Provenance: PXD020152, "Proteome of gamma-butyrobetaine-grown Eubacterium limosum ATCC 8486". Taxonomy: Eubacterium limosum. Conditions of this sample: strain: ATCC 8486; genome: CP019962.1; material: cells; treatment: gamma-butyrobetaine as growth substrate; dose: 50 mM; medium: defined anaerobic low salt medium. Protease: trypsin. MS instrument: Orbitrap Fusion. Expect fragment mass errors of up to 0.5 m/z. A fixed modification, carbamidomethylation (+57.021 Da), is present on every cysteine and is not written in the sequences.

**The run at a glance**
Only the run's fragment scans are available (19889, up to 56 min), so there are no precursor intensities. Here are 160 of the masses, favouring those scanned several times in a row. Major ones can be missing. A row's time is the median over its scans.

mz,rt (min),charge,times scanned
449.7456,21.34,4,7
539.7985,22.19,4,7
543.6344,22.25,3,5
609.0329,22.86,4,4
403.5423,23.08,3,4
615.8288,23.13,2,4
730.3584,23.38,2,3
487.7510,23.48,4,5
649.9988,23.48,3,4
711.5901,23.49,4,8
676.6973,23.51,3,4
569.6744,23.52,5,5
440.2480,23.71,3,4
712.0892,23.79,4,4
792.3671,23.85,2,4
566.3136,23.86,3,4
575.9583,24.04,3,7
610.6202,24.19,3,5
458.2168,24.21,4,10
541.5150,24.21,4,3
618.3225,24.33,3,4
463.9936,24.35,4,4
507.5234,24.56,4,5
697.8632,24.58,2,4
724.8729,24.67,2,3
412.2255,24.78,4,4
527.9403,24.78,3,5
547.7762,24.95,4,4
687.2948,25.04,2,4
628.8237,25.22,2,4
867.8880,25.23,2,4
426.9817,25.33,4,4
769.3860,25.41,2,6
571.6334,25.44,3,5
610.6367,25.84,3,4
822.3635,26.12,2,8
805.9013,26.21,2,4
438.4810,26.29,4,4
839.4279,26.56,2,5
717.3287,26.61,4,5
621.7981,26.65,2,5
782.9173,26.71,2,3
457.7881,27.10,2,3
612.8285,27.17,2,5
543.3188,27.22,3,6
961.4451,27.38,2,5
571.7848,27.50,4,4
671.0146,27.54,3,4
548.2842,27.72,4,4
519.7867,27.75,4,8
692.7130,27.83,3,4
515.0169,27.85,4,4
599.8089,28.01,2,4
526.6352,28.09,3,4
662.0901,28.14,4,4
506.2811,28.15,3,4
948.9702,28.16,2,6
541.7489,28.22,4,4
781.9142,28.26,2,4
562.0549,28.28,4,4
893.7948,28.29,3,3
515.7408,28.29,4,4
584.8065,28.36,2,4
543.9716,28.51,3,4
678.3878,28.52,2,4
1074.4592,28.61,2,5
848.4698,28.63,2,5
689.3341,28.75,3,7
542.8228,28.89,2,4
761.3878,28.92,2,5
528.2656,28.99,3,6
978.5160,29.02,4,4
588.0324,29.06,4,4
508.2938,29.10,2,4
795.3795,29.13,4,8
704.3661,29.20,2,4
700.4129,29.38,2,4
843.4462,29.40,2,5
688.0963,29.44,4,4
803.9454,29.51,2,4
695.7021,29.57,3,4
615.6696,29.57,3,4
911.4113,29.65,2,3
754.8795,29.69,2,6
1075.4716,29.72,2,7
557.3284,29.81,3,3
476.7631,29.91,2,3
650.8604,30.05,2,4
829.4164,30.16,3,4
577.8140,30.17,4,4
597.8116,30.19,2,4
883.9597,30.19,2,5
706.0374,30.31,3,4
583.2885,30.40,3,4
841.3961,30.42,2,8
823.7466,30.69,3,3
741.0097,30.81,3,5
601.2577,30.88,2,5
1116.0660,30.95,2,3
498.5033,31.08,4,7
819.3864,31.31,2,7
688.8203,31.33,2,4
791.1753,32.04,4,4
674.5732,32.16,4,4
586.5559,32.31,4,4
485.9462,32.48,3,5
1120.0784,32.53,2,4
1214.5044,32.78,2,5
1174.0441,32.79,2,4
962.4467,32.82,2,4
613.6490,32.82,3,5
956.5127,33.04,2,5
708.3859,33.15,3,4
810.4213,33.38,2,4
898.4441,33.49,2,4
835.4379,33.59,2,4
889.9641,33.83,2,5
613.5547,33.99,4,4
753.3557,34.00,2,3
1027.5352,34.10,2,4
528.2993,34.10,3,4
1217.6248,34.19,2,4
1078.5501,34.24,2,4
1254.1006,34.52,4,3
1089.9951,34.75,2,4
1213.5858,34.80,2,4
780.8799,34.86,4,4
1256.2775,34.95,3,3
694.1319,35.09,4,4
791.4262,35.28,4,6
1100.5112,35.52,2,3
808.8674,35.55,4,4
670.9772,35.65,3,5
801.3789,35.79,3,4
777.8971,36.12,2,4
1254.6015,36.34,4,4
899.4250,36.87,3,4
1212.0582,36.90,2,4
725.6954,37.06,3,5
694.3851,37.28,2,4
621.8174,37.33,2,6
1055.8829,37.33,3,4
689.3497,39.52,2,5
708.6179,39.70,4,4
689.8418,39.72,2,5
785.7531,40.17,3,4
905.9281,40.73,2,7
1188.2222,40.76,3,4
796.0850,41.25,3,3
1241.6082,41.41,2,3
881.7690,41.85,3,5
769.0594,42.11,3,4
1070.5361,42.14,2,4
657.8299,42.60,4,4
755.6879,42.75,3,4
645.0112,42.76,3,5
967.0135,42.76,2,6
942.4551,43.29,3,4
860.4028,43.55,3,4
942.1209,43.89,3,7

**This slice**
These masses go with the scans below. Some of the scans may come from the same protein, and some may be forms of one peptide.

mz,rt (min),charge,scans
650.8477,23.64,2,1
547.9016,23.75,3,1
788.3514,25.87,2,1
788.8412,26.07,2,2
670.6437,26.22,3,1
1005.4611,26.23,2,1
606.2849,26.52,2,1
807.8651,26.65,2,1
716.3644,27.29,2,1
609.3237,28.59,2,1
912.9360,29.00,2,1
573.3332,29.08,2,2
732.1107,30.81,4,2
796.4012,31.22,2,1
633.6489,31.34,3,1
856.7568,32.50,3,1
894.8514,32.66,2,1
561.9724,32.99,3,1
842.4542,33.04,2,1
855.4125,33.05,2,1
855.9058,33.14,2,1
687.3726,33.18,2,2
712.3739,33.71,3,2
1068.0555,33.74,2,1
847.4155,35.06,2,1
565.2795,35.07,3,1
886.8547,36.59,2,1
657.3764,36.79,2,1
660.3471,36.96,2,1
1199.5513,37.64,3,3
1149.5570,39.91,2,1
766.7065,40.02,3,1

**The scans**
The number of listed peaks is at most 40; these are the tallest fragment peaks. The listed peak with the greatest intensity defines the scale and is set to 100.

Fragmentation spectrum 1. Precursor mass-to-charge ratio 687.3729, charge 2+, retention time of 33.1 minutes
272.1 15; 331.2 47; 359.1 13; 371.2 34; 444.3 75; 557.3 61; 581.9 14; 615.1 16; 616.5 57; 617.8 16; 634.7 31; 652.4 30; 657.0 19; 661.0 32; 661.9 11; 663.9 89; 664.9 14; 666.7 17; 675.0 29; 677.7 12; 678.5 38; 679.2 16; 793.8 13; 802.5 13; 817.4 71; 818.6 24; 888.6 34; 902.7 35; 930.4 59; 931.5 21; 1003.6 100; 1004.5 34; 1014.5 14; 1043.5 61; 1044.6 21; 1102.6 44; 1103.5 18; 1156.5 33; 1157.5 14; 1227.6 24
What it could be: {"AAEVDAEMILLAK": 0.99}
From: Uridylate kinase (pyrH, A0A0U3FE51)
Fragment matches: 331.2 [y3], 444.3 [y4], 817.4 [y7], 888.6 [y8], 1003.6 [y9], 1102.6 [y10], 616.5 [y11++], 272.1 [b3], 371.2 [b4], 930.4 [b9], 1043.5 [b10], 1156.5 [b11], 1227.6 [b12], 557.3 [y5 or b6], 678.5 [parent-H2O++], 679.2 [parent-NH3++], 818.6 [y7 13C], 931.5 [b9 13C], 1004.5 [y9 13C], 1044.6 [b10 13C], 1103.5 [y10 13C], 1157.5 [b11 13C]

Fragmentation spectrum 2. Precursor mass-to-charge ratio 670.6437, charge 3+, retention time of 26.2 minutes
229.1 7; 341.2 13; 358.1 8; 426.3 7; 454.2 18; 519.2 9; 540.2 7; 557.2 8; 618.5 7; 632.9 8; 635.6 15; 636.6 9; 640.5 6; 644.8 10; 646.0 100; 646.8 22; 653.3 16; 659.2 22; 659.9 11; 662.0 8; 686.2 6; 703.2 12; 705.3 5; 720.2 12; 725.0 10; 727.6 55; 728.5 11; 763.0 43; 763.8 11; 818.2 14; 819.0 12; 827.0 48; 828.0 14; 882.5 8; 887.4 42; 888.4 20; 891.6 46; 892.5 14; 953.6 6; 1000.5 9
What it could be: {"NNEQAYPYHTSWGVSTR": 0.90}
From: Proline--tRNA ligase (proS, A0AAC9W351)
Fragment matches: 519.2 [y5], 705.3 [y6], 646.0 [y11++], 727.6 [y12++], 763.0 [y13++], 827.0 [y14++], 891.6 [y15++], 632.9 [y16+++], 229.1 [b2], 358.1 [b3], 557.2 [b5], 720.2 [b6], 653.3 [b11++], 882.5 [y15-H2O++], 341.2 [b3-NH3], 540.2 [b5-NH3], 703.2 [b6-NH3]

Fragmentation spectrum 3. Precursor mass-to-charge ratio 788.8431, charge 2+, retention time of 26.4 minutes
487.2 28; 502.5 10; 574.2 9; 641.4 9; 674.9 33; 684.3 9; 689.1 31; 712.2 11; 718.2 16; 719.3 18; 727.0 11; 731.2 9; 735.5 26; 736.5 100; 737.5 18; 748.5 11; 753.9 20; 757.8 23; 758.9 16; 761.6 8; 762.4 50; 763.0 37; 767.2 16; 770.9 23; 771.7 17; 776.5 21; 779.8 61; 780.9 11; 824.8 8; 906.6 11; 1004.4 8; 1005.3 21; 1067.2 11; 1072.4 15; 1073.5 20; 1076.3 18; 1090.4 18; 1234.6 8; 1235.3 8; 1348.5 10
What it could be: {"VELDDNDSN(deam)SPGWK": 0.90}
From: Proline--tRNA ligase (proS, A0AAC9W351)
Fragment matches: 487.2 [y4], 574.2 [y5], 689.1 [y6], 776.5 [y7], 1005.3 [y9], 1235.3 [y11], 1348.5 [y12], 674.9 [y12++], 1090.4 [b10], 1072.4 [b10-H2O], 1073.5 [b10-NH3], 779.8 [parent-H2O++]

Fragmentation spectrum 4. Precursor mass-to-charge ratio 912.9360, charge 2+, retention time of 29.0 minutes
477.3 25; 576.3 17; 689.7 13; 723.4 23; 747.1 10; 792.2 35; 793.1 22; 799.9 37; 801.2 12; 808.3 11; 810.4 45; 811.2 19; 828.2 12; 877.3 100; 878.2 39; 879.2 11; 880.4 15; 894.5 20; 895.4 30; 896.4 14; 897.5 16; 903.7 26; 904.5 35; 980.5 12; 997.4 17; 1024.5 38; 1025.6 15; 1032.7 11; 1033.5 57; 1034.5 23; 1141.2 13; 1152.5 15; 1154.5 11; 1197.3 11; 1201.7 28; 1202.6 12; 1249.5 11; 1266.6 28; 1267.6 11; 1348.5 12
What it could be: {"VSENENQLTSFVNSEK": 0.90}
From: TolB protein (B2M23_14080, A0AAC9QVQ4)
Fragment matches: 477.3 [y4], 576.3 [y5], 723.4 [y6], 810.4 [y7], 1024.5 [y9], 1152.5 [y10], 1266.6 [y11], 801.2 [b7], 1249.5 [b11], 997.4 [b9-H2O], 903.7 [parent-H2O++], 811.2 [y7 13C], 1025.6 [y9 13C], 1267.6 [y11 13C]

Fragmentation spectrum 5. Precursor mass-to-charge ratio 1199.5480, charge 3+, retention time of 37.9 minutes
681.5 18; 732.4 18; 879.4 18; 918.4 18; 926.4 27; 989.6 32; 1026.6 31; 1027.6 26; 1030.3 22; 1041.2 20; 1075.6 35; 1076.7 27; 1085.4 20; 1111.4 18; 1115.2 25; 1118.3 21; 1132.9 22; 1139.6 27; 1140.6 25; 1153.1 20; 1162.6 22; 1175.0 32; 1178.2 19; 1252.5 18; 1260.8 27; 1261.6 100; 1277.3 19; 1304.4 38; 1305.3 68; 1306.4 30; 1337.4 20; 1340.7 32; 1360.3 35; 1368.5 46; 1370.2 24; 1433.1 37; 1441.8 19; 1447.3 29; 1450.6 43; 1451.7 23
What it could be: unidentified

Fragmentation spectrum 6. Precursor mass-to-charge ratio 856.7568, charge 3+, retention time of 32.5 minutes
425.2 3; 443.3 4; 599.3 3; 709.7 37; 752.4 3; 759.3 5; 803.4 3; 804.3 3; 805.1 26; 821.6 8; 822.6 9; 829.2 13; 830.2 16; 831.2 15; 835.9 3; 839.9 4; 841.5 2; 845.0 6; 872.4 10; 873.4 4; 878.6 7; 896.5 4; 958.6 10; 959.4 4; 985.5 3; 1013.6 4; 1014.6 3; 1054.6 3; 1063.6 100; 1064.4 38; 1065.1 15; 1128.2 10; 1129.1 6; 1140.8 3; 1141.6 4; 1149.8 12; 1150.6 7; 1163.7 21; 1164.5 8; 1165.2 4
What it could be: {"ELAEPLCVRPTSETIICSMYAK": 0.99}
From: Proline--tRNA ligase (proS, A0AAC9W351)
Fragment matches: 599.3 [y5], 759.3 [y6], 872.4 [y7], 829.2 [y14++], 878.6 [y15++], 958.6 [y16++], 1063.6 [y18++], 709.7 [y18+++], 1128.2 [y19++], 1163.7 [y20++], 443.3 [b4], 425.2 [b4-H2O], 873.4 [y7 13C]

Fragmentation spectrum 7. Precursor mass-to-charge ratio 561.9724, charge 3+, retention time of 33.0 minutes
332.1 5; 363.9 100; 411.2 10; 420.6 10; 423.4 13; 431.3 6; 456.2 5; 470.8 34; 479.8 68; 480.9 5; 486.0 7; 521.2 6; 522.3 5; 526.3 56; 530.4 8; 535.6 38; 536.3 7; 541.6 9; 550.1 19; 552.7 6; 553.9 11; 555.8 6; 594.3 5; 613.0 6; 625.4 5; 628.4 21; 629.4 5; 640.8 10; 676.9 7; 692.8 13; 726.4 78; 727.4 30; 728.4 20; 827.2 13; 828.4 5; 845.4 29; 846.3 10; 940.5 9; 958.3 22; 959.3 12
What it could be: {"EVAEDVMAIPVVVGQK": 0.99}
From: Proline--tRNA ligase (proS, A0AAC9W351)
Fragment matches: 332.1 [y3], 431.3 [y4], 530.4 [y5], 726.4 [y7], 363.9 [y7++], 420.6 [y8++], 521.2 [y10++], 628.4 [y12++], 692.8 [y13++], 845.4 [b8], 423.4 [b8++], 958.3 [b9], 479.8 [b9++], 676.9 [b13++], 411.2 [b4-H2O], 526.3 [b5-H2O], 625.4 [b6-H2O], 940.5 [b9-H2O], 470.8 [b9-H2O++], 727.4 [y7 13C], 846.3 [b8 13C], 959.3 [b9 13C]

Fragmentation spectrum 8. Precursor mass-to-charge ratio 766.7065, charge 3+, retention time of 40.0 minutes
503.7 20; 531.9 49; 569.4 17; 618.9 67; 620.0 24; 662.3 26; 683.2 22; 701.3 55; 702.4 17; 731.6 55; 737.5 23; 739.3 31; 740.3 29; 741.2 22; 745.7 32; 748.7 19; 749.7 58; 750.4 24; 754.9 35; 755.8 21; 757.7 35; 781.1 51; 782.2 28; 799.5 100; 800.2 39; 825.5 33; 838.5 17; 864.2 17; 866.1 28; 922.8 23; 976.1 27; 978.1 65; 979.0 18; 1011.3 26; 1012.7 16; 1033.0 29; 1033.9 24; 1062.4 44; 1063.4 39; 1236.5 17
What it could be: {"EITPMEVDFPQWYTDVISK": 0.90}
From: Proline--tRNA ligase (proS, A0AAC9W351)
Fragment matches: 662.3 [y6], 825.5 [y7], 1011.3 [y8], 1236.5 [y10], 618.9 [y10++], 749.7 [y12++], 799.5 [y13++], 864.2 [y14++], 978.1 [y16++], 701.3 [b6], 800.2 [b7], 1062.4 [b9], 531.9 [b9++], 737.5 [b12++], 1033.0 [b17++], 683.2 [b6-H2O or y11-H2O++], 702.4 [b6 13C]

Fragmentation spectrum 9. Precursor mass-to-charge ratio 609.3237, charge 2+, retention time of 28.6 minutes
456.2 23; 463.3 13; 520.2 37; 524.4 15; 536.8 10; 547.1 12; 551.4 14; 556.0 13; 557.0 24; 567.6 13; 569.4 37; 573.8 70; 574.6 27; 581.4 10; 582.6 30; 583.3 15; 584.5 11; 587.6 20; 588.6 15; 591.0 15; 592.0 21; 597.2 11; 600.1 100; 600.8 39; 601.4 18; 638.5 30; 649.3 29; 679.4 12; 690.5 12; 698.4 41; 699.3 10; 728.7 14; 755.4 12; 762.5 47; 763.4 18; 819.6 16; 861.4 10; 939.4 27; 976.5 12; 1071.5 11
What it could be: {"GLADVLEGSQTK": 0.99}
From: nicotinate-nucleotide diphosphorylase (carboxylating) (nadC, A0ABT5UYE4)
Fragment matches: 463.3 [y4], 520.2 [y5], 649.3 [y6], 762.5 [y7], 861.4 [y8], 976.5 [y9], 524.4 [y10++], 456.2 [b5], 569.4 [b6], 698.4 [b7], 755.4 [b8], 1071.5 [b11], 551.4 [b6-H2O], 600.1 [parent-H2O++], 699.3 [b7 13C], 763.4 [y7 13C]

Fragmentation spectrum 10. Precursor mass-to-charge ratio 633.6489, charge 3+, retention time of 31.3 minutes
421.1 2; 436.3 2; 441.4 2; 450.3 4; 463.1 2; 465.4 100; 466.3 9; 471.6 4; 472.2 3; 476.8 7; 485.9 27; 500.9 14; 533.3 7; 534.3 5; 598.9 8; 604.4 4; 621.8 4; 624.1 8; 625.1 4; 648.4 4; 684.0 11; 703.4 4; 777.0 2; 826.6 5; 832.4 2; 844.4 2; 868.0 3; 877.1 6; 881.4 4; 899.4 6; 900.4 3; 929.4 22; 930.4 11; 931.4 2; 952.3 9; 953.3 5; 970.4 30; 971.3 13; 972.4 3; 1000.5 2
What it could be: {"EAEHVEGFAPEVAWVTK": 0.99}
From: Proline--tRNA ligase (proS, A0AAC9W351)
Fragment matches: 533.3 [y4], 604.4 [y5], 703.4 [y6], 832.4 [y7], 929.4 [y8], 465.4 [y8++], 1000.5 [y9], 500.9 [y9++], 899.4 [b8], 450.3 [b8++], 970.4 [b9], 485.9 [b9++], 598.9 [b11++], 648.4 [b12++], 684.0 [b13++], 826.6 [b15++], 881.4 [b8-H2O], 952.3 [b9-H2O], 900.4 [b8 13C], 930.4 [y8 13C], 953.3 [b9-H2O 13C], 971.3 [b9 13C]

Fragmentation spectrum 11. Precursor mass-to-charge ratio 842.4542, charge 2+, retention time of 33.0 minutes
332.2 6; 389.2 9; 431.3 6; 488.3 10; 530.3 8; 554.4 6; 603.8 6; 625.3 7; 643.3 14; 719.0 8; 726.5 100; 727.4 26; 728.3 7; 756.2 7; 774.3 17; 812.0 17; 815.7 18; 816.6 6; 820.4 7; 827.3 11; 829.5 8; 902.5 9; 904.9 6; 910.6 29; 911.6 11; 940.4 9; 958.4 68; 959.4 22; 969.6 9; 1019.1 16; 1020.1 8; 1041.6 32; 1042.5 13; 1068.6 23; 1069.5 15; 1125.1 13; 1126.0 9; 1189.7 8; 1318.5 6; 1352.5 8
The same neutral mass as scan 7, at another charge and at about the same time. The peaks in common include that scan's b9, y3, y4, y5 and y7.
What it could be: {"EVAEDVMAIPVVVGQK": 0.90}
From: Proline--tRNA ligase (proS, A0AAC9W351)
Fragment matches: 332.2 [y3], 431.3 [y4], 530.3 [y5], 726.5 [y7], 910.6 [y9], 1041.6 [y10], 643.3 [b6], 774.3 [b7], 958.4 [b9], 625.3 [b6-H2O], 756.2 [b7-H2O], 827.3 [b8-H2O], 940.4 [b9-H2O], 727.4 [y7 13C], 911.6 [y9 13C], 959.4 [b9 13C], 1042.5 [y10 13C]

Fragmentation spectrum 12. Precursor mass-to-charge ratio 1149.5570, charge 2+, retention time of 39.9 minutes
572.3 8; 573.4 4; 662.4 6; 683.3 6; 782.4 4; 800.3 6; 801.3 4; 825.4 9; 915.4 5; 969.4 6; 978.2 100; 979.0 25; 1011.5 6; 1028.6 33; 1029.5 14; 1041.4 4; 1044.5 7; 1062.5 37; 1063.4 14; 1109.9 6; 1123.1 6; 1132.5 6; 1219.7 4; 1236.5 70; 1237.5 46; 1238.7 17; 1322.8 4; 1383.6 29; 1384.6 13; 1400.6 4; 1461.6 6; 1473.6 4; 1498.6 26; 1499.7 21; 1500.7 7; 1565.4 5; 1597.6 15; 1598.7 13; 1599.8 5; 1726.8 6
The same neutral mass as scan 8, in a different charge state and at about the same time. Shared peaks include that scan's b7, b9, y6, y7, y8, y10 and y16++.
What it could be: {"EITPMEVDFPQWYTDVISK": 0.99}
From: Proline--tRNA ligase (proS, A0AAC9W351)
Fragment matches: 662.4 [y6], 825.4 [y7], 1011.5 [y8], 1236.5 [y10], 1383.6 [y11], 1498.6 [y12], 1597.6 [y13], 1726.8 [y14], 978.2 [y16++], 1028.6 [y17++], 572.3 [b5], 800.3 [b7], 915.4 [b8], 1062.5 [b9], 1473.6 [b12], 1219.7 [y10-NH3], 683.3 [b6-H2O], 782.4 [b7-H2O], 1044.5 [b9-H2O], 573.4 [b5 13C], 1063.4 [b9 13C], 1237.5 [y10 13C], 1384.6 [y11 13C], 1499.7 [y12 13C], 1598.7 [y13 13C]

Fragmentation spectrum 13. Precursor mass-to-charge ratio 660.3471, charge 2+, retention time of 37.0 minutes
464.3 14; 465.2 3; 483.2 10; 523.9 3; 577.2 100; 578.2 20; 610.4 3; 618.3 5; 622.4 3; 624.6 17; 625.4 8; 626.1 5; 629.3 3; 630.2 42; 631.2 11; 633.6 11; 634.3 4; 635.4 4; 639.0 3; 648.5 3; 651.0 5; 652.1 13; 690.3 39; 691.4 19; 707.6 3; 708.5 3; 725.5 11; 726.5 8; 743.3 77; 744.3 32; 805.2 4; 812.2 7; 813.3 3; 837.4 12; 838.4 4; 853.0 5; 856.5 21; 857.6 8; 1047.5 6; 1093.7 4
What it could be: {"ASNPIFIITGSAE": 0.90}
From: Precorrin-6Y C5,15-methyltransferase (Decarboxylating) subunit CbiT (cbiT, A0ABT5USV8)
Fragment matches: 464.3 [y5], 577.2 [y6], 690.3 [y7], 837.4 [y8], 1047.5 [y10], 483.2 [b5], 630.2 [b6], 743.3 [b7], 856.5 [b8], 725.5 [b7-H2O], 652.1 [parent-NH3++], 578.2 [y6 13C], 631.2 [b6 13C], 691.4 [y7 13C], 744.3 [b7 13C], 857.6 [b8 13C]

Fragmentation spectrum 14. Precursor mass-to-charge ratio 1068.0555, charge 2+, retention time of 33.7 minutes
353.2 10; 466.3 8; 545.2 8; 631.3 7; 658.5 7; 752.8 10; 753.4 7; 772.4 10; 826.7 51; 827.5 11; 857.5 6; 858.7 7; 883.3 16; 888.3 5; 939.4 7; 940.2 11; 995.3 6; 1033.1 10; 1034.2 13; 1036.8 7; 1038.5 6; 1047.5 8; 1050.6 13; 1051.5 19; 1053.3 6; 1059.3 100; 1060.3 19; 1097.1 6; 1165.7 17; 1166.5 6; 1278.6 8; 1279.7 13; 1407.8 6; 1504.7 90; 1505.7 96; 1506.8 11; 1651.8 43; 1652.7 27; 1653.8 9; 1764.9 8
What it could be: {"EQLIFPEIDYDKVEQIR": 0.99}
From: Large ribosomal subunit protein uL5 (rplE, A0AAC9QTC4)
Fragment matches: 545.2 [y4], 772.4 [y6], 1050.6 [y8], 1165.7 [y9], 1278.6 [y10], 1407.8 [y11], 1504.7 [y12], 752.8 [y12++], 1651.8 [y13], 826.7 [y13++], 1764.9 [y14], 883.3 [y14++], 939.4 [y15++], 631.3 [b5], 857.5 [b7], 353.2 [b3-H2O], 466.3 [b4-H2O], 1059.3 [parent-H2O++], 1166.5 [y9 13C], 1505.7 [y12 13C], 1652.7 [y13 13C]

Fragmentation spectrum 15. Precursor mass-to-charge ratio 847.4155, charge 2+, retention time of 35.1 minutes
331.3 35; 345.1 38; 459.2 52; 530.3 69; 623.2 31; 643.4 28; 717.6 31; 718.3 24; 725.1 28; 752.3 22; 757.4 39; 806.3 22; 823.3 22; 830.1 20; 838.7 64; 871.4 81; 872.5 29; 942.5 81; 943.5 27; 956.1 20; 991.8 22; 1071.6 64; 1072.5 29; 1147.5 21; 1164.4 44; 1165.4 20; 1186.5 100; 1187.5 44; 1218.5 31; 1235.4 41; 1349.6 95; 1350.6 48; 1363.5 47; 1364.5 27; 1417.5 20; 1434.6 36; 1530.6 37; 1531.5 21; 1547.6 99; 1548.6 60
What it could be: {"MNVYDEANNLAQALK": 0.99}
From: UPF0342 protein B2M23_07760 (B2M23_07760, A0AAC9QTI2)
Fragment matches: 331.3 [y3], 459.2 [y4], 530.3 [y5], 643.4 [y6], 757.4 [y7], 871.4 [y8], 942.5 [y9], 1071.6 [y10], 1186.5 [y11], 1349.6 [y12], 725.1 [y13++], 345.1 [b3], 623.2 [b5], 752.3 [b6], 823.3 [b7], 1164.4 [b10], 1235.4 [b11], 1363.5 [b12], 1434.6 [b13], 1547.6 [b14], 806.3 [b7-NH3], 1147.5 [b10-NH3], 1218.5 [b11-NH3], 1417.5 [b13-NH3], 838.7 [parent-H2O++], 872.5 [y8 13C], 943.5 [y9 13C], 1072.5 [y10 13C], 1165.4 [b10 13C], 1187.5 [y11 13C], 1350.6 [y12 13C], 1364.5 [b12 13C], 1548.6 [b14 13C]

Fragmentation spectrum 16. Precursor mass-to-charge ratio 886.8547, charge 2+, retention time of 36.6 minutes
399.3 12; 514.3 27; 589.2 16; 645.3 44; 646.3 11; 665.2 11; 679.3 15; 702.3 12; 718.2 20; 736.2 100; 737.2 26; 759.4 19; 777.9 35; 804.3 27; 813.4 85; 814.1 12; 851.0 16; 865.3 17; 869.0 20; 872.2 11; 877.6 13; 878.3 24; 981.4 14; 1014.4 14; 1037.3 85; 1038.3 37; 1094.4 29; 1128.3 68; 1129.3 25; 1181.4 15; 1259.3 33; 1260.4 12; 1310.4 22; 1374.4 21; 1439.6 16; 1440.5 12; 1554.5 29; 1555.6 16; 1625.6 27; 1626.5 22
What it could be: {"AVDLDMGGMFGSEEDAE": 0.99}
From: UPF0342 protein B2M23_07760 (B2M23_07760, A0AAC9QTI2)
Fragment matches: 736.2 [y7], 1014.4 [y9], 1128.3 [y11], 1259.3 [y12], 1374.4 [y13], 399.3 [b4], 514.3 [b5], 645.3 [b6], 702.3 [b7], 759.4 [b8], 1037.3 [b10], 1094.4 [b11], 1181.4 [b12], 1310.4 [b13], 1439.6 [b14], 1554.5 [b15], 1625.6 [b16], 718.2 [y7-H2O], 865.3 [y8-H2O], 872.2 [b9-H2O], 646.3 [b6 13C], 737.2 [y7 13C], 1038.3 [b10 13C], 1129.3 [y11 13C], 1260.4 [y12 13C], 1440.5 [b14 13C], 1555.6 [b15 13C], 1626.5 [b16 13C]

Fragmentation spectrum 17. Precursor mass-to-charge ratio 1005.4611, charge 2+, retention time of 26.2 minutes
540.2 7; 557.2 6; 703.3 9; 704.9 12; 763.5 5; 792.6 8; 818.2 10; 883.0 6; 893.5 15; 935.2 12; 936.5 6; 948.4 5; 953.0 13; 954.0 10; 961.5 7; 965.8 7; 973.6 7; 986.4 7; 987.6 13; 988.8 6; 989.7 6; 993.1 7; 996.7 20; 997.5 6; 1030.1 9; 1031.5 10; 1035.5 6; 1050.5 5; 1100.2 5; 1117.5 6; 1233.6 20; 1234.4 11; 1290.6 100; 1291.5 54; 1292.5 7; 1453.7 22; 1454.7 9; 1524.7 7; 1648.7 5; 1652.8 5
What it could be: {"NNEQAYPYHTSWGVSTR": 0.99}
From: Proline--tRNA ligase (proS, A0AAC9W351)
Fragment matches: 893.5 [y8], 1290.6 [y11], 1453.7 [y12], 1524.7 [y13], 1652.8 [y14], 948.4 [y16++], 557.2 [b5], 1117.5 [b9], 540.2 [b5-NH3], 703.3 [b6-NH3], 996.7 [parent-H2O++], 1291.5 [y11 13C], 1454.7 [y12 13C]

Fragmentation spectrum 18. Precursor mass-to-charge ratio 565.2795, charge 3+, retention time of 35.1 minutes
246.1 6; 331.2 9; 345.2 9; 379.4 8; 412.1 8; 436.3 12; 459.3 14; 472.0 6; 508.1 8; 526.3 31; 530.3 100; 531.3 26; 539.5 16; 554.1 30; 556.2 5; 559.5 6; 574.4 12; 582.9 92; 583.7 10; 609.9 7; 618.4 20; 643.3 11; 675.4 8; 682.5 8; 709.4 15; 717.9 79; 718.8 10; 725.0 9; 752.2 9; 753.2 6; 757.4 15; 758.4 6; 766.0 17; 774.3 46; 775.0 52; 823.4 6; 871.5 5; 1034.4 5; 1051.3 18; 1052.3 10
The same neutral mass as scan 15, in a different charge state and at about the same time. Shared peaks include scan 15's b7, y3, y4, y5, y6, y7, y8 and y13++.
What it could be: {"MNVYDEANNLAQALK": 0.99}
From: UPF0342 protein B2M23_07760 (B2M23_07760, A0AAC9QTI2)
Fragment matches: 331.2 [y3], 459.3 [y4], 530.3 [y5], 643.3 [y6], 757.4 [y7], 379.4 [y7++], 871.5 [y8], 436.3 [y8++], 472.0 [y9++], 675.4 [y12++], 725.0 [y13++], 246.1 [b2], 345.2 [b3], 508.1 [b4], 752.2 [b6], 823.4 [b7], 412.1 [b7++], 1051.3 [b9], 526.3 [b9++], 582.9 [b10++], 618.4 [b11++], 682.5 [b12++], 717.9 [b13++], 774.3 [b14++], 1034.4 [b9-NH3], 559.5 [parent-H2O+++], 531.3 [y5 13C], 758.4 [y7 13C], 1052.3 [b9 13C]

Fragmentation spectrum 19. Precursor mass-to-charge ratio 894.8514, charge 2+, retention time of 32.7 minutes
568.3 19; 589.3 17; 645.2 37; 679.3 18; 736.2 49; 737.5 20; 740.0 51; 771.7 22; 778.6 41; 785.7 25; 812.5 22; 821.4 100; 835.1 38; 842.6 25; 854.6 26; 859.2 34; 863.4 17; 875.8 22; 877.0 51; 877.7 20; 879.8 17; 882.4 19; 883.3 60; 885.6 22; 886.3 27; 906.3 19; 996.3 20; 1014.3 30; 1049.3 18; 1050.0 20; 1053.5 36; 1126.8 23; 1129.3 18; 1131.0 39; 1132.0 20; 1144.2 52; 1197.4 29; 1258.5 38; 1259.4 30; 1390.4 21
Relative to scan 16, this peptide measures about 15.99 Da heavier. Recurring here: scan 16's b6 and y7. Shifted by that mass: scan 16's b10 to 1053.5, b12 to 1197.4, y11 to 1144.2, y13 to 1390.4.
What it could be: {"AVDLDMGGM(ox)FGSEEDAE": 0.80, "AVDLDM(ox)GGMFGSEEDAE": 0.10}
Too few site-determining ions to place the modification firmly.
From: UPF0342 protein B2M23_07760 (B2M23_07760, A0AAC9QTI2)
Fragment matches for the leading candidate: 679.3 [y6], 736.2 [y7], 883.3 [y8], 1144.2 [y11], 1390.4 [y13], 645.2 [b6], 906.3 [b9], 1053.5 [b10], 1197.4 [b12], 885.6 [parent-H2O++]

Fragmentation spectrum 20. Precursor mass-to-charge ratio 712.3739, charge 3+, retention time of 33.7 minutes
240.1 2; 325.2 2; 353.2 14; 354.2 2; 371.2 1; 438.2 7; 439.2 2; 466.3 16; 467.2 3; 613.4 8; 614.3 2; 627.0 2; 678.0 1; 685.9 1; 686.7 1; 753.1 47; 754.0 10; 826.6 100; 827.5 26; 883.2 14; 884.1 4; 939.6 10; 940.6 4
The same neutral mass as scan 14, in a different charge state and at about the same time. The peaks in common include scan 14's y12++, y13++, y14++ and y15++.
What it could be: {"EQLIFPEIDYDKVEQIR": 0.90}
From: Large ribosomal subunit protein uL5 (rplE, A0AAC9QTC4)
Fragment matches: 753.1 [y12++], 826.6 [y13++], 883.2 [y14++], 939.6 [y15++], 627.0 [y15+++], 371.2 [b3], 240.1 [b2-H2O], 353.2 [b3-H2O], 466.3 [b4-H2O], 613.4 [b5-H2O], 354.2 [b3-H2O 13C]

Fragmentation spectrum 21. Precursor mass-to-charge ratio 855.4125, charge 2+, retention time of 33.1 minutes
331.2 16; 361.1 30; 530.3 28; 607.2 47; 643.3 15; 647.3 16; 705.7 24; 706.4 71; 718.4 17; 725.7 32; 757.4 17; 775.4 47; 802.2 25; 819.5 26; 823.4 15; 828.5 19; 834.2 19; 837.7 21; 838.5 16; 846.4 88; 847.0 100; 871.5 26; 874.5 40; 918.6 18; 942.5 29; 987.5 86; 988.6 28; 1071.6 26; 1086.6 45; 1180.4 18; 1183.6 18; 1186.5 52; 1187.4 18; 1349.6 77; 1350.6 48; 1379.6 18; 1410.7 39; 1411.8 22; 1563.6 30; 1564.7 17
Compared with scan 18, the neutral mass is about 15.99 Da heavier. The peaks in common include that scan's y3, y5, y6, y7 and y8. Shifted by that mass: that scan's b3 to 361.1.
What it could be: {"M(ox)NVYDEANNLAQALK": 0.99}
From: UPF0342 protein B2M23_07760 (B2M23_07760, A0AAC9QTI2)
Fragment matches: 331.2 [y3], 530.3 [y5], 643.3 [y6], 757.4 [y7], 871.5 [y8], 942.5 [y9], 1071.6 [y10], 1186.5 [y11], 1349.6 [y12], 361.1 [b3], 1180.4 [b10], 1379.6 [b12], 1563.6 [b14], 846.4 [parent-H2O++], 1187.4 [y11 13C], 1350.6 [y12 13C], 1564.7 [b14 13C]

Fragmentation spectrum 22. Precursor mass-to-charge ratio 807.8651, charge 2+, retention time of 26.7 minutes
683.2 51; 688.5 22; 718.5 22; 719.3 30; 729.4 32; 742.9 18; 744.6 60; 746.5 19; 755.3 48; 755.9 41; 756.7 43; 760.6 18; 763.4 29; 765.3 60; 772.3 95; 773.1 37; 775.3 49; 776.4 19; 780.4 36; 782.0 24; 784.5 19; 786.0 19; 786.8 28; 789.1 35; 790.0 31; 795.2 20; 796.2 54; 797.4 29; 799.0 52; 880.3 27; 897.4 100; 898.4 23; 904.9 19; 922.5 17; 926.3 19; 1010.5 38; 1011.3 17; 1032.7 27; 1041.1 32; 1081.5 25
What it could be: {"VMDSTAITLCM(ox)DNK": 0.90}
From: Uridylate kinase (pyrH, A0A0U3FE51)
Fragment matches: 683.2 [y5], 796.2 [y6], 897.4 [y7], 1010.5 [y8], 1081.5 [y9], 718.5 [b7], 799.0 [parent-H2O++], 797.4 [y6 13C], 898.4 [y7 13C]

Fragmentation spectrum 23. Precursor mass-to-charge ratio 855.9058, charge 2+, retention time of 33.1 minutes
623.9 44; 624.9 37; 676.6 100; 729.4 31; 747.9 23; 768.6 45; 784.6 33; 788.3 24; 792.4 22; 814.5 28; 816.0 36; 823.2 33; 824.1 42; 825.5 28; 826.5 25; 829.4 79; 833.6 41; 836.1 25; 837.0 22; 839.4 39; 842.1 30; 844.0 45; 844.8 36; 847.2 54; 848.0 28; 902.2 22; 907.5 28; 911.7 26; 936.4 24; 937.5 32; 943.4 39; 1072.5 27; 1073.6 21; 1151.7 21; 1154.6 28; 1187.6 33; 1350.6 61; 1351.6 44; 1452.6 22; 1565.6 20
What it could be: {"M(ox)NVYDEANN(deam)LAQALK": 0.30, "M(ox)NVYDEAN(deam)NLAQALK": 0.25, "M(ox)NVYDEANNLAQ(deam)ALK": 0.10}
Too few site-determining ions to place the modification firmly.
From: UPF0342 protein B2M23_07760 (B2M23_07760, A0AAC9QTI2), if the peptide is right
Fragment matches for the leading candidate: 943.4 [y9], 1072.5 [y10], 1187.6 [y11], 1350.6 [y12], 768.6 [b6], 839.4 [b7], 936.4 [b8-NH3], 847.2 [parent-H2O++], 1073.6 [y10 13C], 1351.6 [y12 13C]

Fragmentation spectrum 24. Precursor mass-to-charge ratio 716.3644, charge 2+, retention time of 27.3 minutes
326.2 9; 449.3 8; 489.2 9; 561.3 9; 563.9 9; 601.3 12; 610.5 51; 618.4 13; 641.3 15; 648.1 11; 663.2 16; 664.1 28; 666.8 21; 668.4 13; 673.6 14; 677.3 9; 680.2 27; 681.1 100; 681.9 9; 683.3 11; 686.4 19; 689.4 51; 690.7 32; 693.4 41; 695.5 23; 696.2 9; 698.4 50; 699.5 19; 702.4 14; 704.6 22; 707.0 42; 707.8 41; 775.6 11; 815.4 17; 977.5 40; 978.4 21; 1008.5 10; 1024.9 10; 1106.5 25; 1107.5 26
What it could be: {"VLLEN(deam)GQLDAACK": 0.90, "VLLENGQ(deam)LDAACK": 0.05}
Too few site-determining ions to place the modification firmly.
From: Glycosyl transferase family 2 (B2M23_07280, A0AAC9W2X9)
Fragment matches for the leading candidate: 449.3 [y4], 677.3 [y6], 977.5 [y9], 489.2 [y9++], 1106.5 [y10], 610.5 [y11++], 666.8 [y12++], 326.2 [b3], 1107.5 [b11-H2O], 707.0 [parent-H2O++], 978.4 [y9 13C]

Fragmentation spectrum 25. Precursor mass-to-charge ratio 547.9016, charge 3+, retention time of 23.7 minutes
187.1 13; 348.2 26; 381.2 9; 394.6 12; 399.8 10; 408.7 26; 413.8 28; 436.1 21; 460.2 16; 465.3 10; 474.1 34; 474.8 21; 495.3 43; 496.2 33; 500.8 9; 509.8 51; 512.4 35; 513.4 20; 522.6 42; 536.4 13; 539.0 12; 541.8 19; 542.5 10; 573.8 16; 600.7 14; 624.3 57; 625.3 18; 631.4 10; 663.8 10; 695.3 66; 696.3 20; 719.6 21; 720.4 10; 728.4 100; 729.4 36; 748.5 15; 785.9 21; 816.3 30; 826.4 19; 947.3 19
What it could be: {"ADEEHYAMAQDYAK": 0.99}
From: UPF0342 protein B2M23_07760 (B2M23_07760, A0AAC9QTI2)
Fragment matches: 381.2 [y3], 496.2 [y4], 624.3 [y5], 695.3 [y6], 348.2 [y6++], 826.4 [y7], 413.8 [y7++], 663.8 [y11++], 728.4 [y12++], 785.9 [y13++], 187.1 [b2], 816.3 [b7], 408.7 [b7++], 947.3 [b8], 474.1 [b8++], 509.8 [b9++], 573.8 [b10++], 631.4 [b11++], 748.5 [b13++], 465.3 [b8-H2O++], 500.8 [b9-H2O++], 399.8 [b7-H2O++ or y10+++], 625.3 [y5 13C], 696.3 [y6 13C]

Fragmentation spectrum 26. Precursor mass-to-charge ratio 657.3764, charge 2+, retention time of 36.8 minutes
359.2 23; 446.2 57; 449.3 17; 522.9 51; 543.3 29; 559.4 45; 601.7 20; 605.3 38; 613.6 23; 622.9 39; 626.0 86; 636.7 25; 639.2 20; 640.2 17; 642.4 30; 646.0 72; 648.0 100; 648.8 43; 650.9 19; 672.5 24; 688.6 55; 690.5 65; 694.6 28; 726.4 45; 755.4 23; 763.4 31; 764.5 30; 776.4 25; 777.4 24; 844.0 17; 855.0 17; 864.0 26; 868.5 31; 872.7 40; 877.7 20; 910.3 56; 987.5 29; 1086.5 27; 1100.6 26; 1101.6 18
What it could be: {"INVDEAILSALR": 0.99}
From: nicotinate-nucleotide diphosphorylase (carboxylating) (nadC, A0ABT5UYE4)
Fragment matches: 359.2 [y3], 446.2 [y4], 559.4 [y5], 672.5 [y6], 872.7 [y8], 987.5 [y9], 1086.5 [y10], 642.4 [b6], 755.4 [b7], 868.5 [b8], 543.3 [a5], 648.0 [parent-H2O++]

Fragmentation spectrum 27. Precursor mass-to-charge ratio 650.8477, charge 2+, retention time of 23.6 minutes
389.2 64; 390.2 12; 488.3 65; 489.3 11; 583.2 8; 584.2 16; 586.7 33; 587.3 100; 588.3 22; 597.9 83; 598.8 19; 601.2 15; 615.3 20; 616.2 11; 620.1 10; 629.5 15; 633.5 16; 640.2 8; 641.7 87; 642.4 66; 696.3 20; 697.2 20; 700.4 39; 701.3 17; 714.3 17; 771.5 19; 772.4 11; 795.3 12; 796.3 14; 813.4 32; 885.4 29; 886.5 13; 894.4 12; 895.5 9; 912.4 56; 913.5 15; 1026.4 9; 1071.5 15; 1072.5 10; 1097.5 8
What it could be: {"GATGENAIVVNAGK": 0.99}
From: DUF3842 family protein (B2M23_08425, A0AAC9QTZ4)
Fragment matches: 389.2 [y4], 488.3 [y5], 587.3 [y6], 700.4 [y7], 771.5 [y8], 885.4 [y9], 1071.5 [y11], 586.7 [y12++], 601.2 [b7], 714.3 [b8], 813.4 [b9], 912.4 [b10], 1026.4 [b11], 1097.5 [b12], 583.2 [b7-H2O], 584.2 [b7-NH3], 696.3 [b8-H2O], 697.2 [b8-NH3], 795.3 [b9-H2O], 796.3 [b9-NH3], 894.4 [b10-H2O], 641.7 [parent-H2O++], 390.2 [y4 13C], 489.3 [y5 13C], 588.3 [y6 13C], 701.3 [y7 13C], 772.4 [y8 13C], 886.5 [y9 13C], 913.5 [b10 13C], 1072.5 [y11 13C]

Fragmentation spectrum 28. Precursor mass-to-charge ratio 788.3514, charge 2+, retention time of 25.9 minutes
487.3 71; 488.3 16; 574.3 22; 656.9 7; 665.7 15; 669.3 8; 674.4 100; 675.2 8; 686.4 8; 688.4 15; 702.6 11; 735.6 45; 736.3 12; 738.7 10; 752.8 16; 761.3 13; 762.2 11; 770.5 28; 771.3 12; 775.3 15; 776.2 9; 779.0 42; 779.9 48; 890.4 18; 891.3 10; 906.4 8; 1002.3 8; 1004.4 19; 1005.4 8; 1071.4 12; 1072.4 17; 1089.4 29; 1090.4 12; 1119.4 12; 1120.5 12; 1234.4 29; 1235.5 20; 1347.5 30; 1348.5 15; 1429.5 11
What it could be: {"VELDDNDSNSPGWK": 0.99}
From: Proline--tRNA ligase (proS, A0AAC9W351)
Fragment matches: 487.3 [y4], 574.3 [y5], 688.4 [y6], 775.3 [y7], 890.4 [y8], 1004.4 [y9], 1119.4 [y10], 1234.4 [y11], 1347.5 [y12], 674.4 [y12++], 738.7 [y13++], 686.4 [b6], 1002.3 [b9], 1089.4 [b10], 1429.5 [b13], 669.3 [b6-NH3], 1071.4 [b10-H2O], 1072.4 [b10-NH3], 779.0 [parent-H2O++], 488.3 [y4 13C], 776.2 [y7 13C], 891.3 [y8 13C], 1005.4 [y9 13C], 1090.4 [b10 13C], 1235.5 [y11 13C], 1348.5 [y12 13C]

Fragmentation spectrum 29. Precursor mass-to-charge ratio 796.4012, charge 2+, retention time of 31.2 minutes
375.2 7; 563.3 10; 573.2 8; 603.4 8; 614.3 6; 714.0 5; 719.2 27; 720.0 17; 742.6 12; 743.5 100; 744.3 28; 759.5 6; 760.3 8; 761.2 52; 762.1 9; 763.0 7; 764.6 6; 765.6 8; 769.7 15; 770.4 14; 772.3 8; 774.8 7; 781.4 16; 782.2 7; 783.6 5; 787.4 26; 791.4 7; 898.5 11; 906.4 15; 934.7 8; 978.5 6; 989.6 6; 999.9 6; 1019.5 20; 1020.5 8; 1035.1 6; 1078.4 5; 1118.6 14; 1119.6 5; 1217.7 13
What it could be: {"M(ox)NIVVLDGMGGGIGSR": 0.90}
From: DUF3842 family protein (B2M23_08425, A0AAC9QTZ4)
Fragment matches: 603.4 [y7], 791.4 [y9], 906.4 [y10], 1019.5 [y11], 1118.6 [y12], 1217.7 [y13], 375.2 [b3], 573.2 [b5], 989.6 [b9], 714.0 [y15-H2O++], 787.4 [parent-H2O++], 1020.5 [y11 13C], 1119.6 [y12 13C]

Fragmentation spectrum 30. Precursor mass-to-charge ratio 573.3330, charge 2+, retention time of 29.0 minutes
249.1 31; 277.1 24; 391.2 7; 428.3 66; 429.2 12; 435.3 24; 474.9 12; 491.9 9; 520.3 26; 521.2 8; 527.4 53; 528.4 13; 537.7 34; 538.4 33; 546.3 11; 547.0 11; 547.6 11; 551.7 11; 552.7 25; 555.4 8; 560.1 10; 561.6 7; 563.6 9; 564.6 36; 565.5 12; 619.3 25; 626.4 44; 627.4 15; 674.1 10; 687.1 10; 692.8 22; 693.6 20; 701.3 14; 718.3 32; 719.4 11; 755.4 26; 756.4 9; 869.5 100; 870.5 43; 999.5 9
What it could be: {"YLNEVVPALK": 0.99}
From: Large ribosomal subunit protein uL5 (rplE, A0AAC9QTC4)
Fragment matches: 428.3 [y4], 527.4 [y5], 626.4 [y6], 755.4 [y7], 869.5 [y8], 435.3 [y8++], 491.9 [y9++], 277.1 [b2], 391.2 [b3], 520.3 [b4], 619.3 [b5], 718.3 [b6], 999.5 [b9], 701.3 [b6-NH3], 249.1 [a2], 564.6 [parent-H2O++], 429.2 [y4 13C], 521.2 [b4 13C], 528.4 [y5 13C], 627.4 [y6 13C], 719.4 [b6 13C], 756.4 [y7 13C], 870.5 [y8 13C]

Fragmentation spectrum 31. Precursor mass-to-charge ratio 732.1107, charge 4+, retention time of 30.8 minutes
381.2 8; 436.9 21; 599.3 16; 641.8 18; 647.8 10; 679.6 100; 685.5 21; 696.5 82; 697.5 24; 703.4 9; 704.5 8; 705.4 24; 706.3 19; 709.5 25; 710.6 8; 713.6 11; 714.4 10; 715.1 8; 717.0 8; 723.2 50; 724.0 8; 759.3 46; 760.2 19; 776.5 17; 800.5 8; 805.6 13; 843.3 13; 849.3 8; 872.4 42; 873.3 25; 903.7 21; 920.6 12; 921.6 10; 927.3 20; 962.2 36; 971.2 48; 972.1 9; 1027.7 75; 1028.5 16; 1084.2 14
Relative to scan 6, the neutral mass is about 357.17 Da heavier. The peaks in common include scan 6's y5, y6, y7 and y18+++. Moved by the same mass: scan 6's b4 to 800.5 (b8 here).
What it could be: {"GGDKELAEPLCVRPTSETIICSMYAK": 0.90}
From: Proline--tRNA ligase (proS, A0AAC9W351)
Fragment matches: 381.2 [y3], 599.3 [y5], 759.3 [y6], 872.4 [y7], 436.9 [y7++], 709.5 [y18+++], 800.5 [b8], 713.6 [b13++], 920.6 [b17++], 971.2 [b18++], 647.8 [b18+++], 1027.7 [b19++], 685.5 [b19+++], 1084.2 [b20++], 723.2 [b20+++], 805.6 [b22+++], 849.3 [b23+++], 903.7 [b24+++], 927.3 [b25+++], 962.2 [b18-H2O++], 776.5 [b21+++ or y20+++], 760.2 [y6 13C], 873.3 [y7 13C]

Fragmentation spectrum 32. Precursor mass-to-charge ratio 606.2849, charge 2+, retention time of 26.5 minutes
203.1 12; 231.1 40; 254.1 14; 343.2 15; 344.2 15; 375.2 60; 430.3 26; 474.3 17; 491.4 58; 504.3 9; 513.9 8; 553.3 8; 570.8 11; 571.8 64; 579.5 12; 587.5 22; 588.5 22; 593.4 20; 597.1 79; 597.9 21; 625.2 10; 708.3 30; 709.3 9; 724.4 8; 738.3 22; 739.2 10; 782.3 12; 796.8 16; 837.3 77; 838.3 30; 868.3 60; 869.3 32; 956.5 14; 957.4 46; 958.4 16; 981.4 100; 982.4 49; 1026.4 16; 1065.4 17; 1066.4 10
What it could be: {"TELCDYSPVK": 0.99}
From: Proline--tRNA ligase (proS, A0AAC9W351)
Fragment matches: 343.2 [y3], 430.3 [y4], 593.4 [y5], 708.3 [y6], 868.3 [y7], 981.4 [y8], 491.4 [y8++], 231.1 [b2], 344.2 [b3], 504.3 [b4], 782.3 [b6], 1065.4 [b9], 203.1 [a2], 597.1 [parent-H2O++], 709.3 [y6 13C], 982.4 [y8 13C], 1066.4 [b9 13C]

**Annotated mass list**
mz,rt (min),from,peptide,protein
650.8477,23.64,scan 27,GATGENAIVVNAGK,DUF3842 family protein (A0AAC9QTZ4)
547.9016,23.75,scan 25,ADEEHYAMAQDYAK,UPF0342 protein B2M23_07760 (A0AAC9QTI2)
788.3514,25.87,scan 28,VELDDNDSNSPGWK,proS
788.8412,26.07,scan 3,VELDDNDSN(deam)SPGWK,proS
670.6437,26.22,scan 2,NNEQAYPYHTSWGVSTR,proS
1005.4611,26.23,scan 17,NNEQAYPYHTSWGVSTR,proS
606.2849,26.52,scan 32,TELCDYSPVK,proS
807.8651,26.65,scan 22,VMDSTAITLCM(ox)DNK,pyrH
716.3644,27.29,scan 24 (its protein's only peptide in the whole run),VLLEN(deam)GQLDAACK (site uncertain),Glycosyl transferase family 2 (A0AAC9W2X9) (rests on one peptide)
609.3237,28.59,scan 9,GLADVLEGSQTK,nadC
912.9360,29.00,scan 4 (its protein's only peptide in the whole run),VSENENQLTSFVNSEK,TolB protein (A0AAC9QVQ4) (rests on one peptide)
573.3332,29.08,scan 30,YLNEVVPALK,rplE
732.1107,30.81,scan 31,GGDKELAEPLCVRPTSETIICSMYAK,proS
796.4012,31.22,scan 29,M(ox)NIVVLDGMGGGIGSR,DUF3842 family protein (A0AAC9QTZ4)
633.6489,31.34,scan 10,EAEHVEGFAPEVAWVTK,proS
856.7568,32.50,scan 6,ELAEPLCVRPTSETIICSMYAK,proS
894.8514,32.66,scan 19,AVDLDMGGM(ox)FGSEEDAE (site uncertain),UPF0342 protein B2M23_07760 (A0AAC9QTI2)
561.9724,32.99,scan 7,EVAEDVMAIPVVVGQK,proS
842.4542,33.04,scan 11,EVAEDVMAIPVVVGQK,proS
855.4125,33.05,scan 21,M(ox)NVYDEANNLAQALK,UPF0342 protein B2M23_07760 (A0AAC9QTI2)
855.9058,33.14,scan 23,M(ox)NVYDEANN(deam)LAQALK (only a guess),"UPF0342 protein B2M23_07760 (A0AAC9QTI2), if the peptide is right"
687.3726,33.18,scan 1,AAEVDAEMILLAK,pyrH
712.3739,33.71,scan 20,EQLIFPEIDYDKVEQIR,rplE
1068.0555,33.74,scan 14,EQLIFPEIDYDKVEQIR,rplE
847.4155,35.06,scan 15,MNVYDEANNLAQALK,UPF0342 protein B2M23_07760 (A0AAC9QTI2)
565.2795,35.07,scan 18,MNVYDEANNLAQALK,UPF0342 protein B2M23_07760 (A0AAC9QTI2)
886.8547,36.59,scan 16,AVDLDMGGMFGSEEDAE,UPF0342 protein B2M23_07760 (A0AAC9QTI2)
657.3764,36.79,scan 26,INVDEAILSALR,nadC
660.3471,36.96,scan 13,ASNPIFIITGSAE,cbiT
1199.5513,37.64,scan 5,unlabelled,-
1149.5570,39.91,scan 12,EITPMEVDFPQWYTDVISK,proS
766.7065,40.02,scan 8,EITPMEVDFPQWYTDVISK,proS

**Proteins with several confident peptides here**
- Scans 1 and 22: 2 peptides of Uridylate kinase (pyrH, A0A0U3FE51). These scans cover residues 147-159 and 193-206 of its 237 residues.
- Scans 2, 3, 6, 7, 8, 10, 11, 12, 17, 28, 31 and 32: 8 peptides of Proline--tRNA ligase (proS, A0AAC9W351). These scans cover residues 11-39, 85-127, 189-204, 253-269 and 324-337 of its 483 residues.
- Scans 9 and 26: 2 peptides of nicotinate-nucleotide diphosphorylase (carboxylating) (nadC, A0ABT5UYE4). These scans cover residues 9-20 and 120-131 of its 286 residues.
- Scans 14, 20 and 30: 2 peptides of Large ribosomal subunit protein uL5 (rplE, A0AAC9QTC4). These scans cover residues 8-17 and 134-150 of its 179 residues.
- Scans 15, 16, 18, 19, 21 and 25: 3 peptides of UPF0342 protein B2M23_07760 (B2M23_07760, A0AAC9QTI2). These scans cover residues 1-15, 32-45 and 105-121 of its 121 residues. Scan 23 may belong here too.
- Scans 27 and 29: 2 peptides of DUF3842 family protein (B2M23_08425, A0AAC9QTZ4). These scans cover residues 1-16 and 52-65 of its 137 residues.